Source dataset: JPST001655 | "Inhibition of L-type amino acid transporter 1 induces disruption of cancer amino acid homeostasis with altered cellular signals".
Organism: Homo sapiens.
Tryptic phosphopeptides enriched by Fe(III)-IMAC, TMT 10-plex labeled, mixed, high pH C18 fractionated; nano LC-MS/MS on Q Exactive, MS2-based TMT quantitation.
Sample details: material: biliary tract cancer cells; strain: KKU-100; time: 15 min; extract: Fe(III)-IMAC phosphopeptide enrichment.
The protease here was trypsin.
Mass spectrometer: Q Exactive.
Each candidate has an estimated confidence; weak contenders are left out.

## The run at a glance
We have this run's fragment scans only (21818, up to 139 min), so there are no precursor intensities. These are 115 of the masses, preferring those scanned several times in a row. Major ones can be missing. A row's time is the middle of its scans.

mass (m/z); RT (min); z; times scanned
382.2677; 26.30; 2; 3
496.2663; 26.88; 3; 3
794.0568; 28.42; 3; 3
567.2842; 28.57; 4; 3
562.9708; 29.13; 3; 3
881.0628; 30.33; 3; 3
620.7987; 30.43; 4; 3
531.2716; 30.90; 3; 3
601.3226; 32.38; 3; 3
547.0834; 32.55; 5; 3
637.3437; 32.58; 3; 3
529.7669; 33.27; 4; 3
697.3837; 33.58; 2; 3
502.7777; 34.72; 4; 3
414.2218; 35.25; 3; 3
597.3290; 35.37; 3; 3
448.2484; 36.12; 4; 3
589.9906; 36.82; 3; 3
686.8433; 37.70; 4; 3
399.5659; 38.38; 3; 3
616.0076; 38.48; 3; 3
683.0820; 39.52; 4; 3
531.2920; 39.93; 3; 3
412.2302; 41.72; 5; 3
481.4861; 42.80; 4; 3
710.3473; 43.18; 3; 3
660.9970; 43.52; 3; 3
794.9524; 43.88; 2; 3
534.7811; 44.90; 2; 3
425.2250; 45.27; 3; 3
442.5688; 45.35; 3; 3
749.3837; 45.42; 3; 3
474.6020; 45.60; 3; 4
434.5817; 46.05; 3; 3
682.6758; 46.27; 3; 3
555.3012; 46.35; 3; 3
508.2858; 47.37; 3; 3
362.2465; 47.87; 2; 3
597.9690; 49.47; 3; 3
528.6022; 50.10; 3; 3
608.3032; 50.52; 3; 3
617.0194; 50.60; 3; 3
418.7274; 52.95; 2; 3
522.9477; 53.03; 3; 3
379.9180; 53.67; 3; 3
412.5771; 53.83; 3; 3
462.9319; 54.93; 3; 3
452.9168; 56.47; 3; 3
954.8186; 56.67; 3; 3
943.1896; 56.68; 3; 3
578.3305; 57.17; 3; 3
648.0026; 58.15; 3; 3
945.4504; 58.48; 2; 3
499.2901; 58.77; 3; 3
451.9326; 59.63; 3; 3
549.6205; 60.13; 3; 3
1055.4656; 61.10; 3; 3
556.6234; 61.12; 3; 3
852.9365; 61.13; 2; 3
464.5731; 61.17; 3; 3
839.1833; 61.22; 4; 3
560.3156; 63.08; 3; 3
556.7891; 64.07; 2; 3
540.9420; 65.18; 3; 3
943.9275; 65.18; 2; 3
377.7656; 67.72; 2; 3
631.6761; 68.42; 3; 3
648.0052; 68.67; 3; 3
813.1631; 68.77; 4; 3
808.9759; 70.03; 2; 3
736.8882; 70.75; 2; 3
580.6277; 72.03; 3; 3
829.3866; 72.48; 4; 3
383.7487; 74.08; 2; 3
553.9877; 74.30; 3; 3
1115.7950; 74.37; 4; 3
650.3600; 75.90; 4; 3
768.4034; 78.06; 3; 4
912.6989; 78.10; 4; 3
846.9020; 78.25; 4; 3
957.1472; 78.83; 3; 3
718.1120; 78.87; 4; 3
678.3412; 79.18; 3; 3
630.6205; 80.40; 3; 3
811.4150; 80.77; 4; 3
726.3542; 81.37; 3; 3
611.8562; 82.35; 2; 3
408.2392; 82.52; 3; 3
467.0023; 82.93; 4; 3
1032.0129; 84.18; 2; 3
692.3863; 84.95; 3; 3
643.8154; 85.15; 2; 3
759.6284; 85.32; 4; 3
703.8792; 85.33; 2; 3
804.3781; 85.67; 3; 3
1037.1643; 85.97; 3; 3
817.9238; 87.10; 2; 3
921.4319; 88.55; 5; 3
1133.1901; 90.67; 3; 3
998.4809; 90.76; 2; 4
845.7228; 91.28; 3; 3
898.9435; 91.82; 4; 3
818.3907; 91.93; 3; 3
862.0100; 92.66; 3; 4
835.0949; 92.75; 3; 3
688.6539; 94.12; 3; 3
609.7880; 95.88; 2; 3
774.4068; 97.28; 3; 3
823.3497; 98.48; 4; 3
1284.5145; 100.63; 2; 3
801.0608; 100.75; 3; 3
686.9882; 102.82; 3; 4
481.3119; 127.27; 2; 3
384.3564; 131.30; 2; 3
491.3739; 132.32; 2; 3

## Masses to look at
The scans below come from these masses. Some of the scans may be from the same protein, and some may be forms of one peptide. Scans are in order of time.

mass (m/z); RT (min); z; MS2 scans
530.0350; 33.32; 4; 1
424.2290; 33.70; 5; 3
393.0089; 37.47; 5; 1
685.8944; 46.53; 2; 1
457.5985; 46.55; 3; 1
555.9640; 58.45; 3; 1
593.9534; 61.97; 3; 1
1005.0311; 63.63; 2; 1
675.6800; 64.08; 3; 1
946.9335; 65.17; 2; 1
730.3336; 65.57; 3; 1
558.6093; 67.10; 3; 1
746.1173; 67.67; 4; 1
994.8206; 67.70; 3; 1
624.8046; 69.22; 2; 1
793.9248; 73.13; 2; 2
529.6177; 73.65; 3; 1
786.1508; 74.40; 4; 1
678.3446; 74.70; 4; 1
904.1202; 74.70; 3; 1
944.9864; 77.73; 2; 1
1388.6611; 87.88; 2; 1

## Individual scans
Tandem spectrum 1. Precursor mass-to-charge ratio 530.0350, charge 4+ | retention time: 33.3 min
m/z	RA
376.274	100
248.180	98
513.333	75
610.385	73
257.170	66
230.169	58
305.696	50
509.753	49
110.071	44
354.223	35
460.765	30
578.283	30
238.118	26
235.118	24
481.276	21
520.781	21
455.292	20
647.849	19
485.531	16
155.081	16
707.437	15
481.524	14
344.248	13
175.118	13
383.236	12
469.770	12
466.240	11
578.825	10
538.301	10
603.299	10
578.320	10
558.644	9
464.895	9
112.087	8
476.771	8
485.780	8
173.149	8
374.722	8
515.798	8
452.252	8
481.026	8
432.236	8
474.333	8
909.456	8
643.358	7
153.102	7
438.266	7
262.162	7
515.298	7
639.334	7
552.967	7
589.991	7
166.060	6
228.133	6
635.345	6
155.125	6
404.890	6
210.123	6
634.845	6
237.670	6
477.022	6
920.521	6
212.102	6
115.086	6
Peptide: [+229.1629]-RS[+79.9663]PRPDHPGTPPHK[+229.1629], 99%
Matched peaks: 376.274 y1, 513.333 y2, 610.385 y3, 257.170 y2²⁺, 230.169 tag ion, 305.696 y3²⁺, 509.753 b6²⁺, 110.071 immonium H, 354.223 y4²⁺, 460.765 b6-H3PO4²⁺, 578.283 b7²⁺, 235.118 internal HP, 455.292 b2-H3PO4, 155.081 internal PG, 707.437 y4, 466.240 internal PRPD, 603.299 internal PRPDH, 112.087 immonium R-NH3, 920.521 b6-H3PO4

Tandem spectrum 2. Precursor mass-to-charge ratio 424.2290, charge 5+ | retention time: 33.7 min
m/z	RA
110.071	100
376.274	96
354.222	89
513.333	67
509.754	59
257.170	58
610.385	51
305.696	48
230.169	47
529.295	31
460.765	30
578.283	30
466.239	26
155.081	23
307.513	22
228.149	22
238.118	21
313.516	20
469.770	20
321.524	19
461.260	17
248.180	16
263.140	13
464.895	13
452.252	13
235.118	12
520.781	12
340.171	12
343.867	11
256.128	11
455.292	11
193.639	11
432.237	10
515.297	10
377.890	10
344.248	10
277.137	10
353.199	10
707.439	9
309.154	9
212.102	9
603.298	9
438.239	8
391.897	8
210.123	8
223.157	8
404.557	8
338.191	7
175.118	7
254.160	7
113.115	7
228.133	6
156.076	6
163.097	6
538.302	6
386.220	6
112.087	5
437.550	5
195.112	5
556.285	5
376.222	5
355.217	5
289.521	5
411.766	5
The same neutral mass as scan 1, at another charge and at about the same time. Recurring here: that scan's b7²⁺, y1, y2, y2²⁺, y3, y3²⁺, y4 and y4²⁺.
Peptide: [+229.1629]-RS[+79.9663]PRPDHPGTPPHK[+229.1629], 99%
Matched peaks: 110.071 immonium H, 376.274 y1, 354.222 y4²⁺, 513.333 y2, 509.754 b6²⁺, 257.170 y2²⁺, 610.385 y3, 305.696 y3²⁺, 230.169 tag ion, 529.295 b7-H3PO4²⁺, 460.765 b6-H3PO4²⁺, 578.283 b7²⁺, 466.239 internal PRPD, 155.081 internal PG, 228.149 b2-H3PO4²⁺, 238.118 internal PGT-H2O, 321.524 y7³⁺, 235.118 internal HP, 340.171 b6³⁺, 256.128 internal PGT, 455.292 b2-H3PO4, 193.639 b1²⁺, 277.137 b2²⁺, 707.439 y4, 603.298 internal PRPDH, 254.160 internal PR, 112.087 immonium R-NH3, 195.112 internal PP

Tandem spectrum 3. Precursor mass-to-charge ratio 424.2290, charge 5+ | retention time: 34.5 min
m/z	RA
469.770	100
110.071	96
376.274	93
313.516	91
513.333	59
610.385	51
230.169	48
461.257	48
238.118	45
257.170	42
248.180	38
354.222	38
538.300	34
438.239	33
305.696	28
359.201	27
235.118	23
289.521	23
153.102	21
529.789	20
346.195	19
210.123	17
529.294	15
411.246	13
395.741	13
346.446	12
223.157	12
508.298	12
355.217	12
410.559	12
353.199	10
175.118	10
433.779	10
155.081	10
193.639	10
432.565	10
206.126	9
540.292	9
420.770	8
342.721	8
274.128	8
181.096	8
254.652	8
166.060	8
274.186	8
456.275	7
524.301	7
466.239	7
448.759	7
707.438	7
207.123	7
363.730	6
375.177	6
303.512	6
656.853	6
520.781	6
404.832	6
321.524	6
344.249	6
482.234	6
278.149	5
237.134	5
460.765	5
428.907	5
Same precursor as scan 2. A modification may sit on another residue here, which would move the fragments between the two sites. Recurring here: scan 2's b1²⁺, y1, y2, y2²⁺, y3, y3²⁺, y4 and y4²⁺.
Peptide: [+229.1629]-RSPRPDHPGT[+79.9663]PPHK[+229.1629], 98%
Matched peaks: 469.770 b6²⁺, 110.071 immonium H, 376.274 y1, 313.516 b6³⁺, 513.333 y2, 610.385 y3, 230.169 tag ion, 461.257 b6-NH3²⁺, 257.170 y2²⁺, 354.222 y4²⁺, 538.300 b7²⁺, 305.696 y3²⁺, 359.201 b7³⁺, 235.118 internal HP, 529.789 b7-NH3²⁺, 529.294 b7-H2O²⁺, 395.741 y5-H3PO4²⁺, 355.217 b4-NH3²⁺, 410.559 b9³⁺, 155.081 internal PG, 193.639 b1²⁺, 456.275 b2-NH3, 466.239 internal PRPD, 707.438 y4, 207.123 internal HP-CO, 363.730 b4²⁺, 656.853 b10-H3PO4²⁺, 460.765 b6-H2O²⁺

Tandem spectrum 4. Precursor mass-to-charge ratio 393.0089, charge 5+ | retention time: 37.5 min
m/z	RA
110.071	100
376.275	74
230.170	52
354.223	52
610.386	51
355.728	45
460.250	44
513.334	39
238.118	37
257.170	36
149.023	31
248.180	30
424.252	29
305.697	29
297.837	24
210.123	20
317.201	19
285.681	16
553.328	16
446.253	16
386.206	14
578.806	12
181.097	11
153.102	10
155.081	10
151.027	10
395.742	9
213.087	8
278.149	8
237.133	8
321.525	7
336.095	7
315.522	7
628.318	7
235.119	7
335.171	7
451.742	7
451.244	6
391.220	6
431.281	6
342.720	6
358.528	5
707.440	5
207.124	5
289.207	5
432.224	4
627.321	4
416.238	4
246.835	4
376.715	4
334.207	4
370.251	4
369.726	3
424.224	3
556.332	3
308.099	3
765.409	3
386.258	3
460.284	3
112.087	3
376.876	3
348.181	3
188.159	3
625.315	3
Relative to scan 2, the neutral mass is about 156.10 Da lighter. Recurring here: scan 2's y1, y2, y2²⁺, y3, y3²⁺, y4 and y4²⁺.
Peptide: [+229.1629]-SPRPDHPGT[+79.9663]PPHK[+229.1629], 99%
Matched peaks: 110.071 immonium H, 376.275 y1, 230.170 tag ion, 354.223 y4²⁺, 610.386 y3, 460.250 b6²⁺, 513.334 y2, 257.170 y2²⁺, 424.252 y6-H3PO4²⁺, 305.697 y3²⁺, 317.201 b1, 285.681 b3²⁺, 553.328 b3-NH3, 578.806 b9-H3PO4²⁺, 155.081 internal PG, 395.742 y5-H3PO4²⁺, 213.087 internal PD, 336.095 internal PGT[+79.9663], 235.119 internal HP, 451.742 b6-NH3²⁺, 451.244 b6-H2O²⁺, 358.528 b8³⁺, 707.440 y4, 207.124 internal HP-CO, 289.207 a1, 334.207 b4²⁺, 765.409 b5-NH3, 386.258 a2, 112.087 immonium R-NH3, 348.181 y7³⁺

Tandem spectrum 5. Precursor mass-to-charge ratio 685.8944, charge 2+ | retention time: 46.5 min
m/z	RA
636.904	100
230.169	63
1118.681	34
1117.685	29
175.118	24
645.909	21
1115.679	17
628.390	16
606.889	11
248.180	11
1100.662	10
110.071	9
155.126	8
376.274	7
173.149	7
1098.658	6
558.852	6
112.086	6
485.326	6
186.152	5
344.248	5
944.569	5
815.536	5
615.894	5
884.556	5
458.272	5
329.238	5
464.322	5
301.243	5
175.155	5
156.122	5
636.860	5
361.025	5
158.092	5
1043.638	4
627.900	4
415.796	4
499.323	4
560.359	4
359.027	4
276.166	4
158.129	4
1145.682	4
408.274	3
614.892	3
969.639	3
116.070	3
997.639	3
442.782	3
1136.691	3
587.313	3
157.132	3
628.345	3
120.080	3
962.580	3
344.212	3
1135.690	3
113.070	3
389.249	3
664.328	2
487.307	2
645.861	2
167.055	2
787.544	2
Peptide: [+229.1629]-VK[+229.1629]ES[+79.9663]ITR, 99%
Matched peaks: 636.904 precursor-H3PO4²⁺, 230.169 tag ion, 175.118 y1, 112.086 immonium R-NH3, 944.569 y6-H3PO4, 815.536 b3, 884.556 b4-H3PO4, 458.272 y4-H3PO4, 329.238 b1, 301.243 a1, 158.092 y1-NH3, 499.323 b5-H3PO4²⁺, 276.166 y2, 997.639 b5-H3PO4, 442.782 b4-H3PO4²⁺, 587.313 y5-H3PO4, 389.249 y3, 787.544 a3

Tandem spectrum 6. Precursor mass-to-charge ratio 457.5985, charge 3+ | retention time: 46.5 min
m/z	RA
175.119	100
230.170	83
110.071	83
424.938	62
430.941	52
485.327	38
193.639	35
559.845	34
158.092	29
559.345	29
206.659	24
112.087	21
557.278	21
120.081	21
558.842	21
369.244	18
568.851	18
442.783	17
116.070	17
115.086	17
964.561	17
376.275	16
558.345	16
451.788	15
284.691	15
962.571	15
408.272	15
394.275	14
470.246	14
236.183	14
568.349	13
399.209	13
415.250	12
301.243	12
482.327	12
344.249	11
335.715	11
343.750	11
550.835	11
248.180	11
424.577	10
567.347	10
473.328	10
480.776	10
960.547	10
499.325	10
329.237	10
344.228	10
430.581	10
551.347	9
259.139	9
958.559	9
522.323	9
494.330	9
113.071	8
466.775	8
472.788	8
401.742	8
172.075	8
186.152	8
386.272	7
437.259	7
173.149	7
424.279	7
Peptide: [+229.1629]-VK[+229.1629]ES[+79.9663]ITR, 98%
Matched peaks: 175.119 y1, 230.170 tag ion, 424.938 precursor-H3PO4³⁺, 158.092 y1-NH3, 112.087 immonium R-NH3, 442.783 b4-H3PO4²⁺, 408.272 b3²⁺, 301.243 a1, 343.750 b2²⁺, 499.325 b5-H3PO4²⁺, 329.237 b1, 259.139 y2-NH3, 472.788 y6-H3PO4²⁺

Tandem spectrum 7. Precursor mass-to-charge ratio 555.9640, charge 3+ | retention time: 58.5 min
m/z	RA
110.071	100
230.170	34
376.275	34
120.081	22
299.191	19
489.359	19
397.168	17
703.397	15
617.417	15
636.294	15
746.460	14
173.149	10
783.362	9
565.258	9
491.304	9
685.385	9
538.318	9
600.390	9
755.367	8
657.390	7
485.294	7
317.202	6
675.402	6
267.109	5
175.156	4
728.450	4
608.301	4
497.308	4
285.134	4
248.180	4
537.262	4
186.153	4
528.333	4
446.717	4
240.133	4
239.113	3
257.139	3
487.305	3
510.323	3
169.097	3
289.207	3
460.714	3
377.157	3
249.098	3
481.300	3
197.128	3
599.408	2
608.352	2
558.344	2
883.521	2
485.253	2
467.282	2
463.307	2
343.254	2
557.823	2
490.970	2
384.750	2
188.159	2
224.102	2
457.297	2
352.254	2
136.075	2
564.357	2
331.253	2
Peptide: [+229.1629]-S[+79.9663]PAAFHEQIK[+229.1629], 99%
Matched peaks: 110.071 immonium H, 230.170 tag ion, 376.275 y1, 120.081 immonium F, 489.359 y2, 397.168 b1, 617.417 y3, 636.294 b4, 746.460 y4, 783.362 b5, 565.258 b3, 685.385 b5-H3PO4, 538.318 b4-H3PO4, 600.390 y3-NH3, 755.367 a5, 267.109 internal HE, 728.450 y4-H2O, 608.301 a4, 285.134 internal FH, 537.262 a3, 240.133 internal PAA, 239.113 internal HE-CO, 257.139 internal FH-CO, 169.097 internal PA, 460.714 b6²⁺, 249.098 internal HE-H2O, 599.408 y3-H2O, 883.521 y5, 467.282 b3-H3PO4

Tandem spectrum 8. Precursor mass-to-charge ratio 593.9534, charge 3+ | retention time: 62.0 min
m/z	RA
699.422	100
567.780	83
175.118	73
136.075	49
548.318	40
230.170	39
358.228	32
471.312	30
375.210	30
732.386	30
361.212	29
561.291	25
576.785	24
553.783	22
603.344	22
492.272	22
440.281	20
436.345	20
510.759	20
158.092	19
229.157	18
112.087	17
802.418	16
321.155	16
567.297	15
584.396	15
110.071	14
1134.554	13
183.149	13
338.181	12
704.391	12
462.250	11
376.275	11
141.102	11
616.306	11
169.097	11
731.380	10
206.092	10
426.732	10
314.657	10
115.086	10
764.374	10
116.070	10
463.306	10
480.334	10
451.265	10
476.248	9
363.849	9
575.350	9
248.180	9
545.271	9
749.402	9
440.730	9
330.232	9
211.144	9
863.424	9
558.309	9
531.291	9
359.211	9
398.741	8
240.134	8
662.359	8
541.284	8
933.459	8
Peptide: [+229.1629]-ARYEMAS[+79.9663]NPLYR, 99%
Matched peaks: 567.780 b8-H3PO4²⁺, 175.118 y1, 136.075 immonium Y, 548.318 y4, 230.170 tag ion, 375.210 b4²⁺, 732.386 b4-NH3, 561.291 precursor-H3PO4³⁺, 603.344 b3-NH3, 440.281 b2-NH3, 510.759 b7-H3PO4²⁺, 158.092 y1-NH3, 229.157 b2²⁺, 112.087 immonium R-NH3, 802.418 y7-H3PO4, 321.155 y2-NH3, 1134.554 b8-H3PO4, 183.149 internal PL-CO, 338.181 y2, 616.306 b9-H3PO4²⁺, 731.380 y6-H3PO4, 451.265 y3, 476.248 b6²⁺, 440.730 b5²⁺, 211.144 internal PL, 863.424 b5-NH3, 531.291 y4-NH3, 662.359 y5, 933.459 y8-H3PO4

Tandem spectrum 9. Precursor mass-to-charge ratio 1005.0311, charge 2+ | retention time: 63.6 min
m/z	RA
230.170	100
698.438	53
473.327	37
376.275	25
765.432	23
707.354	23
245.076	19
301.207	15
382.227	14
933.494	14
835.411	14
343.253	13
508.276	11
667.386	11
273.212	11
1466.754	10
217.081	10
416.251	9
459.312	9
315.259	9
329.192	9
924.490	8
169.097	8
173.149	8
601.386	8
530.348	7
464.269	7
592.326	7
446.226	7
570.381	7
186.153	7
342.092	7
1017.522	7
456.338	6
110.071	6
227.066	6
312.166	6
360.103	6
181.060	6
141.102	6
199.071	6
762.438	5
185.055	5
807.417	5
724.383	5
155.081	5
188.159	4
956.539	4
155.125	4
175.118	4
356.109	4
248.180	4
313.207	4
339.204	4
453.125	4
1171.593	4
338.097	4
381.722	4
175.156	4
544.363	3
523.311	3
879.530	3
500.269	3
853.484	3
Peptide: [+229.1629]-AYQDQIS[+79.9663]PVPGAPK[+229.1629], 99%
Matched peaks: 230.170 tag ion, 698.438 y5, 473.327 y2, 376.275 y1, 707.354 b4, 301.207 b1, 835.411 b5, 273.212 a1, 601.386 y4, 464.269 b2, 592.326 b3, 1017.522 b7-H3PO4, 807.417 a5, 544.363 y3

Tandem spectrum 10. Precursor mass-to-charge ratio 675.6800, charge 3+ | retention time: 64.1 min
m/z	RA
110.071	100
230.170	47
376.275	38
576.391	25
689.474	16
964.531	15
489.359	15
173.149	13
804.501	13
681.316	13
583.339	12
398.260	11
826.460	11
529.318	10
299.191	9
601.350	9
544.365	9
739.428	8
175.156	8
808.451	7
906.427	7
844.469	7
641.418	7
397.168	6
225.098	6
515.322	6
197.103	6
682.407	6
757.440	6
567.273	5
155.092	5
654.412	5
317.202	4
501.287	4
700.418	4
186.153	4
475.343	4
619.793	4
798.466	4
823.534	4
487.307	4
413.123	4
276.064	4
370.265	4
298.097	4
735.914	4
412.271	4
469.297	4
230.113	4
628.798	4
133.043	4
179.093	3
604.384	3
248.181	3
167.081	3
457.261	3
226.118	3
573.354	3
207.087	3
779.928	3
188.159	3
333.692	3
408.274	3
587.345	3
Peptide: [+229.1629]-S[+79.9663]VANVGSHC[+57.0215]DLSLK[+229.1629], 99%
Matched peaks: 110.071 immonium H, 230.170 tag ion, 376.275 y1, 576.391 y3, 689.474 y4, 964.531 y6, 489.359 y2, 804.501 y5, 681.316 b4, 583.339 b4-H3PO4, 398.260 b2-H3PO4, 826.460 b7-H3PO4, 739.428 b6-H3PO4, 906.427 b7-H2O, 397.168 b1, 225.098 internal SH, 197.103 internal SH-CO, 682.407 b5-H3PO4, 567.273 b3, 619.793 b10-H3PO4²⁺, 413.123 internal HC[+57.0215]D, 276.064 internal C[+57.0215]D, 298.097 internal HC[+57.0215], 469.297 b3-H3PO4, 133.043 immonium C(cam), 207.087 internal SH-H2O

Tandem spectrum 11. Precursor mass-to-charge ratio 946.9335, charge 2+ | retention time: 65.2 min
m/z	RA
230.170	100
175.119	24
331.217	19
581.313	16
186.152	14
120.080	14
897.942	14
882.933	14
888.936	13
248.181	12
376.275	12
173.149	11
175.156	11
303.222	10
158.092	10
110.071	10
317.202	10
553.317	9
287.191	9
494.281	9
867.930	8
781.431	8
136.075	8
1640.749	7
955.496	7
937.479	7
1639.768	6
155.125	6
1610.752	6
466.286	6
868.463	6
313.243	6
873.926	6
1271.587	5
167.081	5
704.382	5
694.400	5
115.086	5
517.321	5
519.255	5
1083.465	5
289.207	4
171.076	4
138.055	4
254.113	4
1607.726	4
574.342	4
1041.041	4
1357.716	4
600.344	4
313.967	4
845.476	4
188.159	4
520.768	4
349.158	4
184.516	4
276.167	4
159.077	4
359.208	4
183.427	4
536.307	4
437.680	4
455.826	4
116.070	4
Peptide: [+229.1629]-TYSLSSSFSSS[+79.9663]SSTR, 30%; or [+229.1629]-TYSLSSSFSSSSS[+79.9663]TR, 25%; or [+229.1629]-TYSLSSSFSSSS[+79.9663]STR, 25%; or [+229.1629]-TYSLSSSFS[+79.9663]SSSSTR, 5%
Too few site-determining ions to place the modification firmly.
Matched peaks under the best match: 230.170 tag ion, 175.119 y1, 331.217 b1, 581.313 b3, 120.080 immonium F, 897.942 precursor-H3PO4²⁺, 303.222 a1, 158.092 y1-NH3, 553.317 a3, 494.281 b2, 781.431 b5, 136.075 immonium Y, 955.496 b7, 937.479 b7-H2O, 466.286 a2, 868.463 b6, 694.400 b4, 519.255 y5-H3PO4, 276.167 y2

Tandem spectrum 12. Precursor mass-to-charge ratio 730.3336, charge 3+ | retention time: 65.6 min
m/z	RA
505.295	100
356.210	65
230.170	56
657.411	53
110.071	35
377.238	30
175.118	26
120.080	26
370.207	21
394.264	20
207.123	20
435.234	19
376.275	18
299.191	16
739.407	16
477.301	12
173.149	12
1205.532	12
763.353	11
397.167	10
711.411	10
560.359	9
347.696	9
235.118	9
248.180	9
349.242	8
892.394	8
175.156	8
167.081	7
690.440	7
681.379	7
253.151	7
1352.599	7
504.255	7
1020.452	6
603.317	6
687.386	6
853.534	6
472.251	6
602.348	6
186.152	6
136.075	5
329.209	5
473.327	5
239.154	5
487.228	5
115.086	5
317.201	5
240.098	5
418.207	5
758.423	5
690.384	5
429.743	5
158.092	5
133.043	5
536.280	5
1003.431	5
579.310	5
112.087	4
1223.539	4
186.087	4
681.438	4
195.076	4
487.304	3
Peptide: [+229.1629]-FQPHFGQQEC[+57.0215]VS[+79.9663]PYR, 99%
Matched peaks: 505.295 b2, 230.170 tag ion, 110.071 immonium H, 377.238 b1, 175.118 y1, 120.080 immonium F, 370.207 b4²⁺, 207.123 internal PH-CO, 435.234 y3, 739.407 b4, 477.301 a2, 1205.532 y10-H3PO4, 763.353 y6-H3PO4, 711.411 a4, 235.118 internal PH, 349.242 a1, 892.394 y7-H3PO4, 1352.599 y11-H3PO4, 504.255 y4-H3PO4, 1020.452 y8-H3PO4, 603.317 y5-H3PO4, 472.251 b6²⁺, 602.348 b3, 136.075 immonium Y, 418.207 y3-NH3, 158.092 y1-NH3, 133.043 immonium C(cam), 536.280 b7²⁺, 112.087 immonium R-NH3, 186.087 internal GQ

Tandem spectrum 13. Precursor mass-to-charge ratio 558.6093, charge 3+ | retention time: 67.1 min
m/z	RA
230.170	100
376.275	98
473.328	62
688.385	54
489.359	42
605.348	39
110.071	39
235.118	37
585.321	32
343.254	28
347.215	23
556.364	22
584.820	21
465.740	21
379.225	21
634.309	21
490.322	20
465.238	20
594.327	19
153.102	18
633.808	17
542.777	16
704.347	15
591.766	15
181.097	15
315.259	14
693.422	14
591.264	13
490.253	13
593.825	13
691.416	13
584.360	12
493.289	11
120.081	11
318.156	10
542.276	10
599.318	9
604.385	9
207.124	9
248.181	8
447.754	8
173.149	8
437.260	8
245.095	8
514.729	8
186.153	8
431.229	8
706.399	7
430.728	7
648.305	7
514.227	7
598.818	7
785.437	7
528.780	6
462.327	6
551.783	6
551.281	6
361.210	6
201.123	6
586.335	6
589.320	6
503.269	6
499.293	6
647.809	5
Peptide: [+229.1629]-LFDT[+79.9663]PHT[+79.9663]PK[+229.1629], 99%
Matched peaks: 230.170 tag ion, 376.275 y1, 473.328 y2, 688.385 b4-H3PO4, 605.348 b3, 110.071 immonium H, 343.254 b1, 347.215 y4-H3PO4²⁺, 556.364 y3-H3PO4, 490.322 b2, 315.259 a1, 693.422 y4-H3PO4, 120.081 immonium F, 785.437 b5-H3PO4, 462.327 a2

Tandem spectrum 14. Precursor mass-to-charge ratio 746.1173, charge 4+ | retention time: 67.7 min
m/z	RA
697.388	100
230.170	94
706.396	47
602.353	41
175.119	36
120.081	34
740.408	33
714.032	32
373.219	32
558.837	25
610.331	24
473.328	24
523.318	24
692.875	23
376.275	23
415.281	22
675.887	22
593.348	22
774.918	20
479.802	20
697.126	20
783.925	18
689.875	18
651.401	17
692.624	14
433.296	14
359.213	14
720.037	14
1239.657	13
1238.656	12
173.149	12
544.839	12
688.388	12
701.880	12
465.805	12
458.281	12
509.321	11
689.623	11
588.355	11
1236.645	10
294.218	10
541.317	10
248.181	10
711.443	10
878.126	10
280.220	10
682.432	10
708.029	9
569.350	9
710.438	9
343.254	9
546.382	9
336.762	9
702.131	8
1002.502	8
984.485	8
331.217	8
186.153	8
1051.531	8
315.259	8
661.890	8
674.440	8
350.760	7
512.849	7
Peptide: [+229.1629]-K[+229.1629]LEESASFESLS[+79.9663]PSSRPAS[+79.9663]PTR, 30%; or [+229.1629]-K[+229.1629]LEESASFESLSPSS[+79.9663]RPAS[+79.9663]PTR, 25%; or [+229.1629]-K[+229.1629]LEESASFESLSPS[+79.9663]SRPAS[+79.9663]PTR, 25%; or [+229.1629]-K[+229.1629]LEESASFES[+79.9663]LSPSSRPAS[+79.9663]PTR, 10%
Too few site-determining ions to place the modification firmly.
Matched peaks under the best match: 230.170 tag ion, 602.353 b7²⁺, 175.119 y1, 120.081 immonium F, 740.408 b9²⁺, 373.219 y3, 558.837 b6²⁺, 610.331 y6-H3PO4, 523.318 b5²⁺, 415.281 b3²⁺, 675.887 b8²⁺, 593.348 b7-H2O²⁺, 774.918 b10-H2O²⁺, 479.802 b4²⁺, 783.925 b10²⁺, 294.218 b1²⁺, 350.760 b2²⁺

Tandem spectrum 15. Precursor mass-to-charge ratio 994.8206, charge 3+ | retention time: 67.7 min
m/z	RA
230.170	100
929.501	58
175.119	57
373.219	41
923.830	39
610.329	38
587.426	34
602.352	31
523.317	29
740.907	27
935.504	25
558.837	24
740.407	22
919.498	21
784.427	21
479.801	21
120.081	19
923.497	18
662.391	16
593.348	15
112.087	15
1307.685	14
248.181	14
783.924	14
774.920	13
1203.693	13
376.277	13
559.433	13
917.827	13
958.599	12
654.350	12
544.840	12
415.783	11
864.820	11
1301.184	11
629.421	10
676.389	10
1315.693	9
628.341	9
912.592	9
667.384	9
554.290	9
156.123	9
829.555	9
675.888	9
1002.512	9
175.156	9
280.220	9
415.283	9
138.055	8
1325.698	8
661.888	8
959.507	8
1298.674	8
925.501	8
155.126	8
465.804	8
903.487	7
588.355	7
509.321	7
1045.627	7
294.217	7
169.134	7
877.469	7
Peptide: [+229.1629]-K[+229.1629]LEESASFESLS[+79.9663]PSSRPAS[+79.9663]PTR as its M+1 isotope, 25%; or [+229.1629]-K[+229.1629]LEESASFESLSPS[+79.9663]SRPAS[+79.9663]PTR as its M+1 isotope, 20%; or [+229.1629]-K[+229.1629]LEESASFESLSPSS[+79.9663]RPAS[+79.9663]PTR as its M+1 isotope, 20%; or [+229.1629]-K[+229.1629]LEESASFES[+79.9663]LSPSSRPAS[+79.9663]PTR as its M+1 isotope, 10%
Too few site-determining ions to place the modification firmly.
Matched peaks under the best match: 230.170 tag ion, 175.119 y1, 373.219 y3, 610.329 y6-H3PO4, 587.426 b1, 602.352 b7²⁺, 523.317 b5²⁺, 740.907 b9²⁺ iso1, 558.837 b6²⁺, 740.407 b9²⁺, 784.427 b10²⁺ iso1, 479.801 b4²⁺, 120.081 immonium F, 923.497 b13-H3PO4²⁺, 593.348 b7-H2O²⁺, 112.087 immonium R-NH3, 783.924 b10²⁺, 774.920 b10-H2O²⁺, 1203.693 b7, 559.433 a1, 958.599 b4, 415.783 b3²⁺ iso1, 676.389 b8²⁺ iso1, 829.555 b3, 675.888 b8²⁺, 415.283 b3²⁺, 1045.627 b5, 294.217 b1²⁺

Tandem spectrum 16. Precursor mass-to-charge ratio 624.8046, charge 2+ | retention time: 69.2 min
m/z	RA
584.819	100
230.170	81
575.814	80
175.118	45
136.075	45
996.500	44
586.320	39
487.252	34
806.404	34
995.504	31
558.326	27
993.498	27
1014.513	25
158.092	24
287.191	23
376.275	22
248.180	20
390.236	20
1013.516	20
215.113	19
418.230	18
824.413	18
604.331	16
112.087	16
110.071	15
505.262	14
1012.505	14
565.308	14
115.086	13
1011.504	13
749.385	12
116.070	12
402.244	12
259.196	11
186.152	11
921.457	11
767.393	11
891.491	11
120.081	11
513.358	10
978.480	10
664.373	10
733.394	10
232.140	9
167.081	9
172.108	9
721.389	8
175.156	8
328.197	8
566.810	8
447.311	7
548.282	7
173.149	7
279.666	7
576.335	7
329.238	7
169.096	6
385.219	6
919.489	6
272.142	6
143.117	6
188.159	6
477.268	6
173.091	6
Peptide: [+229.1629]-GMS[+79.9663]VYGLGR, 99%
Matched peaks: 230.170 tag ion, 575.814 precursor-H3PO4²⁺, 175.118 y1, 136.075 immonium Y, 586.320 b4-H3PO4, 487.252 b3-H3PO4, 806.404 b6-H3PO4, 158.092 y1-NH3, 287.191 b1, 390.236 a2, 215.113 y2-NH3, 418.230 b2, 112.087 immonium R-NH3, 565.308 y5, 749.385 b5-H3PO4, 402.244 y4, 259.196 a1, 664.373 y6, 733.394 y7-H3PO4, 232.140 y2, 328.197 y3-NH3, 548.282 y5-NH3, 385.219 y4-NH3, 919.489 b7-H3PO4

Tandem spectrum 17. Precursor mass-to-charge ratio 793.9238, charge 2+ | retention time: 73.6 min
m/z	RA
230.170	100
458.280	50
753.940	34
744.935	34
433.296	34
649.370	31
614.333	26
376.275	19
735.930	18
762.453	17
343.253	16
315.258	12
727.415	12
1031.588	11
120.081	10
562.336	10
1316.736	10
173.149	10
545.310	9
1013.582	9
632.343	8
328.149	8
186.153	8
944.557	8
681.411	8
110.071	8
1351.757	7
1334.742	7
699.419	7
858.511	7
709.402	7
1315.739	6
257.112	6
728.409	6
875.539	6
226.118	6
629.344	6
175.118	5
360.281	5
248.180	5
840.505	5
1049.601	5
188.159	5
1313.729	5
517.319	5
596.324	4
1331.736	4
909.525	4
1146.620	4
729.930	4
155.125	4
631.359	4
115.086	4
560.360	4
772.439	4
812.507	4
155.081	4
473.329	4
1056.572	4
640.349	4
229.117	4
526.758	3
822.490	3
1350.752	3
Peptide: [+229.1629]-LDSS[+79.9663]IISEGK[+229.1629], 99%
Matched peaks: 230.170 tag ion, 458.280 b2, 744.935 precursor-H3PO4²⁺, 433.296 y2, 649.370 y4, 614.333 b4-H3PO4, 376.275 y1, 762.453 y5, 343.253 b1, 315.258 a1, 727.415 b5-H3PO4, 1031.588 y8-H3PO4, 562.336 y3, 545.310 b3, 632.343 y4-NH3, 944.557 y7-H3PO4, 858.511 y6-NH3, 875.539 y6, 840.505 b6-H3PO4, 517.319 a3, 1146.620 y9-H3PO4, 631.359 y4-H2O, 1056.572 b8-H3PO4

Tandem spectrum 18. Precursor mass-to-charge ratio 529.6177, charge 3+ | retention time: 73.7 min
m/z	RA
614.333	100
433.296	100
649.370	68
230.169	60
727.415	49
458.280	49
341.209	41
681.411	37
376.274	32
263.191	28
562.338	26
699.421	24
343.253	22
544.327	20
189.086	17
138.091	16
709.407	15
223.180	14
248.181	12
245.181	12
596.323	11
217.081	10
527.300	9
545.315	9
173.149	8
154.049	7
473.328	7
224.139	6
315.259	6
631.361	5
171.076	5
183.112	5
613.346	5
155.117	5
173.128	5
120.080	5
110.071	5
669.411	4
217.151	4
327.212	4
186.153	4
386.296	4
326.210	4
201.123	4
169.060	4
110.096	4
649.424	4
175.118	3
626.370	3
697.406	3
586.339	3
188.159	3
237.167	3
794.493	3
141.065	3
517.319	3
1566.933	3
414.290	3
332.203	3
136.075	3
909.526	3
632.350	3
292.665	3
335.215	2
The same neutral mass as scan 17, at another charge and at about the same time. The peaks in common include scan 17's b1, b2, b3, y1, y2, y3 and y4.
Peptide: [+229.1629]-LDSS[+79.9663]IISEGK[+229.1629], 95%
Matched peaks: 614.333 b4-H3PO4, 433.296 y2, 649.370 y4, 230.169 tag ion, 727.415 b5-H3PO4, 458.280 b2, 376.274 y1, 562.338 y3, 343.253 b1, 544.327 y3-H2O, 189.086 internal SE-CO, 217.081 internal SE, 527.300 b3-H2O, 545.315 b3, 315.259 a1, 631.361 y4-H2O, 183.112 internal IS-H2O, 173.128 internal IS-CO, 217.151 y2²⁺, 201.123 internal IS, 517.319 a3

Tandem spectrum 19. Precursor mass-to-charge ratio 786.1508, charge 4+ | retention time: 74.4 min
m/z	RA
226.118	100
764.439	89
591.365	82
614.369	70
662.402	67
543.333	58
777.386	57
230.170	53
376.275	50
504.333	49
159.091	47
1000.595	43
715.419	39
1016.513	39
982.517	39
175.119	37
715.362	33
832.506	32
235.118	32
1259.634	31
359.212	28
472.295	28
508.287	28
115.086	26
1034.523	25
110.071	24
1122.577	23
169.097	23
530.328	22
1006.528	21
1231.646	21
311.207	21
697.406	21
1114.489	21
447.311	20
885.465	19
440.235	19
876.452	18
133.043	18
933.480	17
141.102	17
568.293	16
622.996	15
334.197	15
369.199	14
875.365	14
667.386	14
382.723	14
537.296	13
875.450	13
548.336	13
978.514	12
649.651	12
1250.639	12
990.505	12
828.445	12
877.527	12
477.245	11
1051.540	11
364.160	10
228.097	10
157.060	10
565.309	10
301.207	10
Peptide: [+229.1629]-VDVAIS[+79.9663]TS[+79.9663]ALARSLQPS[+79.9663]VLM[+15.9949]QLK[+229.1629], 10%; or [+229.1629]-VDVAIS[+79.9663]T[+79.9663]SALARSLQPS[+79.9663]VLM[+15.9949]QLK[+229.1629], 10%; or [+229.1629]-VDVAIS[+79.9663]TSALARS[+79.9663]LQPS[+79.9663]VLM[+15.9949]QLK[+229.1629], 5%; or [+229.1629]-VDVAIS[+79.9663]TS[+79.9663]ALARS[+79.9663]LQPSVLM[+15.9949]QLK[+229.1629], 5%
Too few site-determining ions to place the modification firmly.
Matched peaks under the best match: 764.439 y4, 614.369 b4, 543.333 b3, 230.170 tag ion, 376.275 y1, 1034.523 b17-H3PO4²⁺, 876.452 b6-H2O, 382.723 y4²⁺, 877.527 y5

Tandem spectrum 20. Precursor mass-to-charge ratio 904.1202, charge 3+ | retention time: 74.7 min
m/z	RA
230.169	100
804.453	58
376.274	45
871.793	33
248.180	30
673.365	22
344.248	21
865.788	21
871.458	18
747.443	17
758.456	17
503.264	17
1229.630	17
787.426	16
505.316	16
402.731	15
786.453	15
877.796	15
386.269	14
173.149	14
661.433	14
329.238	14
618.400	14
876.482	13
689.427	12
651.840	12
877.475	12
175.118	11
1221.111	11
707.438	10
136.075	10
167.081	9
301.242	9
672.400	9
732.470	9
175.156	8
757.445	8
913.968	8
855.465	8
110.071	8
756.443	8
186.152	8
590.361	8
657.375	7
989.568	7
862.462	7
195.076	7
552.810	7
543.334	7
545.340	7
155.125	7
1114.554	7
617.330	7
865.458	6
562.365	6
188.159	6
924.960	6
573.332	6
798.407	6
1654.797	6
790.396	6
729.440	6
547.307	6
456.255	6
Peptide: [+229.1629]-RGFVN[+0.9840]GS[+79.9663]RESTGYLEELEK[+229.1629], 90%
Matched peaks: 230.169 tag ion, 804.453 b5, 376.274 y1, 871.793 precursor-H3PO4³⁺ iso1, 871.458 precursor-H3PO4³⁺, 747.443 y4, 787.426 b5-NH3, 505.316 y2, 402.731 b5²⁺, 386.269 b1, 661.433 a4, 618.400 y3, 876.482 y5, 689.427 b4, 651.840 b10-H3PO4²⁺, 136.075 immonium Y, 672.400 b4-NH3, 590.361 b3, 989.568 y6, 562.365 a3, 573.332 b3-NH3

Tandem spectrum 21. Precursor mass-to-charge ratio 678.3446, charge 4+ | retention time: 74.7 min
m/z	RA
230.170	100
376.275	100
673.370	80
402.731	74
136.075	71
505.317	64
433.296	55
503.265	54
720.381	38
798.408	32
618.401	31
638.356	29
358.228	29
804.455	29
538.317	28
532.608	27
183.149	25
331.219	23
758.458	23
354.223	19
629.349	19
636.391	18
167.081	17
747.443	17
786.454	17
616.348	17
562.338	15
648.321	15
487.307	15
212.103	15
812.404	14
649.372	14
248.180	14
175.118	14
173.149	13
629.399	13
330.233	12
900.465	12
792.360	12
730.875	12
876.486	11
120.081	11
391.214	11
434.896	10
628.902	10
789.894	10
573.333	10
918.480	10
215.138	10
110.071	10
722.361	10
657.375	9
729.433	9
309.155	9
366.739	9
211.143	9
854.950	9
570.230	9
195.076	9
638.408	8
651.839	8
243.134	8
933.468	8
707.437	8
Same neutral mass as scan 20, in a different charge state and at about the same time. A modification may sit on another residue here, which would move the fragments between the two sites. The peaks in common include scan 20's b5, b5²⁺, y1, y2, y3, y4 and y5.
Peptide: [+229.1629]-RGFVN[+0.9840]GSREST[+79.9663]GYLEELEK[+229.1629], 90%
Matched peaks: 230.170 tag ion, 376.275 y1, 402.731 b5²⁺, 136.075 immonium Y, 505.317 y2, 618.401 y3, 804.455 b5, 747.443 y4, 487.307 y2-H2O, 812.404 b13-H3PO4²⁺, 730.875 b12-H3PO4²⁺, 876.486 y5, 120.081 immonium F, 573.333 b3-NH3, 729.433 y4-H2O, 651.839 b10-H2O²⁺, 933.468 b15-H3PO4²⁺

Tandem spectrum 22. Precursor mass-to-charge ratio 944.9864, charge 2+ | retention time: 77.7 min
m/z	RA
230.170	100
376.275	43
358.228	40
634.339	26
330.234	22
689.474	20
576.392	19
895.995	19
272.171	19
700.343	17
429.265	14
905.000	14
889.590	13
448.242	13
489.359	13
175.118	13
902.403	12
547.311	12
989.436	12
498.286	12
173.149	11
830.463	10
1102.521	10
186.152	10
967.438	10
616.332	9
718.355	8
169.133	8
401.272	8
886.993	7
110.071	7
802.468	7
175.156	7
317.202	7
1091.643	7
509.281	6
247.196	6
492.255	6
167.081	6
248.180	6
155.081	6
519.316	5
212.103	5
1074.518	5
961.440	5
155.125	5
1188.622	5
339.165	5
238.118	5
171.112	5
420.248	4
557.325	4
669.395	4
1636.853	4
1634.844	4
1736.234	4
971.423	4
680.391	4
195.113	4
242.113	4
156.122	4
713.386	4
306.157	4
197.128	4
Peptide: [+229.1629]-QAS[+79.9663]SDSDSILSLK[+229.1629], 65%; or [+229.1629]-QASS[+79.9663]DSDSILSLK[+229.1629], 20%; or [+229.1629]-QASSDS[+79.9663]DSILSLK[+229.1629], 15%
Too few site-determining ions to place the modification firmly.
Matched peaks under the best match: 230.170 tag ion, 376.275 y1, 358.228 b1, 330.234 a1, 689.474 y4, 576.392 y3, 895.995 precursor-H3PO4²⁺, 700.343 b5-H3PO4, 429.265 b2, 889.590 y6, 489.359 y2, 902.403 b7-H3PO4, 989.436 b8-H3PO4, 498.286 b3-H3PO4, 1102.521 b9-H3PO4, 401.272 a2, 1091.643 y8

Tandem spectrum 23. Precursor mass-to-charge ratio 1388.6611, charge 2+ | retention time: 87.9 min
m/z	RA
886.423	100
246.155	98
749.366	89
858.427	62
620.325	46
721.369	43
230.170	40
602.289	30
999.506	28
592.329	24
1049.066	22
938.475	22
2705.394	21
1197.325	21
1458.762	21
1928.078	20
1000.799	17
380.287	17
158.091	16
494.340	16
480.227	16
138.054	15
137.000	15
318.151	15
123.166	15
Peptide: [+229.1629]-FNEEHIPDSPFVVPVAS[+79.9663]PSGDAR, 85%
Matched peaks: 886.423 b5, 246.155 y2, 749.366 b4, 858.427 a5, 620.325 b3, 721.369 a4, 230.170 tag ion, 602.289 y6, 999.506 b6, 592.329 a3, 938.475 y10-H3PO4, 158.091 y1-NH3

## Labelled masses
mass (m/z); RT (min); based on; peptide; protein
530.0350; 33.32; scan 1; [+229.1629]-RS[+79.9663]PRPDHPGTPPHK[+229.1629]; WEE1
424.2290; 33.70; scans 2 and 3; [+229.1629]-RS[+79.9663]PRPDHPGTPPHK[+229.1629]; WEE1
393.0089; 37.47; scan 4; [+229.1629]-SPRPDHPGT[+79.9663]PPHK[+229.1629]; WEE1
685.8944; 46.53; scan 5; [+229.1629]-VK[+229.1629]ES[+79.9663]ITR; FLNA (or a close relative)
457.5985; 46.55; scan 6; [+229.1629]-VK[+229.1629]ES[+79.9663]ITR; FLNA (or a close relative)
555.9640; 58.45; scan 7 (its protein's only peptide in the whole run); [+229.1629]-S[+79.9663]PAAFHEQIK[+229.1629]; MRTFB (rests on one peptide)
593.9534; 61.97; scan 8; [+229.1629]-ARYEMAS[+79.9663]NPLYR; ITGB5
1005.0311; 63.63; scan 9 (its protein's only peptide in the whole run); [+229.1629]-AYQDQIS[+79.9663]PVPGAPK[+229.1629]; MRTFA (rests on one peptide)
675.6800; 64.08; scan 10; [+229.1629]-S[+79.9663]VANVGSHC[+57.0215]DLSLK[+229.1629]; FLNA
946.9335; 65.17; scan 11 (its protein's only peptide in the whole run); [+229.1629]-TYSLSSSFSSS[+79.9663]SSTR (only a guess); CCNT1, if the peptide is right (rests on one peptide)
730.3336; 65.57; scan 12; [+229.1629]-FQPHFGQQEC[+57.0215]VS[+79.9663]PYR; APC
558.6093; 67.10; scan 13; [+229.1629]-LFDT[+79.9663]PHT[+79.9663]PK[+229.1629]; WEE1
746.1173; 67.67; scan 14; [+229.1629]-K[+229.1629]LEESASFESLS[+79.9663]PSSRPAS[+79.9663]PTR (site uncertain); APC
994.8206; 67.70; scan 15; [+229.1629]-K[+229.1629]LEESASFESLS[+79.9663]PSSRPAS[+79.9663]PTR as its M+1 isotope (only a guess); APC, if the peptide is right
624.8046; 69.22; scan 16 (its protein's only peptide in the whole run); [+229.1629]-GMS[+79.9663]VYGLGR; CNN3 (rests on one peptide)
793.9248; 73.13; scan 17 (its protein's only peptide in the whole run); [+229.1629]-LDSS[+79.9663]IISEGK[+229.1629]; CDC27 (rests on one peptide)
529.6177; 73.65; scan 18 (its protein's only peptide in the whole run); [+229.1629]-LDSS[+79.9663]IISEGK[+229.1629]; CDC27 (rests on one peptide)
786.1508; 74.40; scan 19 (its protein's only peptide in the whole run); [+229.1629]-VDVAIS[+79.9663]TS[+79.9663]ALARSLQPS[+79.9663]VLM[+15.9949]QLK[+229.1629] (only a guess); COMMD5, if the peptide is right (rests on one peptide)
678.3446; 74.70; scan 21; [+229.1629]-RGFVN[+0.9840]GSREST[+79.9663]GYLEELEK[+229.1629]; APC
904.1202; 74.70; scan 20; [+229.1629]-RGFVN[+0.9840]GS[+79.9663]RESTGYLEELEK[+229.1629]; APC
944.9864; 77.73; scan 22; [+229.1629]-QAS[+79.9663]SDSDSILSLK[+229.1629] (site uncertain); APC
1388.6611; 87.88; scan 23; [+229.1629]-FNEEHIPDSPFVVPVAS[+79.9663]PSGDAR; FLNA

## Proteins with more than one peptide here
- Scans 1, 2, 3, 4 and 13: 3 peptides of Wee1-like protein kinase (WEE1, P30291). These scans cover residues 164-177 and 184-192 of its 646 residues.
- Scans 5, 6, 10 and 23: 3 peptides of Filamin-A (FLNA, P21333). These scans cover residues 2140-2146, 2152-2165 and 2311-2333 of its 2647 residues. 1 of the peptides could also come from a close relative.
- Scans 12, 14, 20, 21 and 22: 4 peptides of Adenomatous polyposis coli protein (APC, P25054). These scans cover residues 121-139, 1089-1103, 2127-2139 and 2455-2476 of its 2843 residues. Scan 15 may belong here too.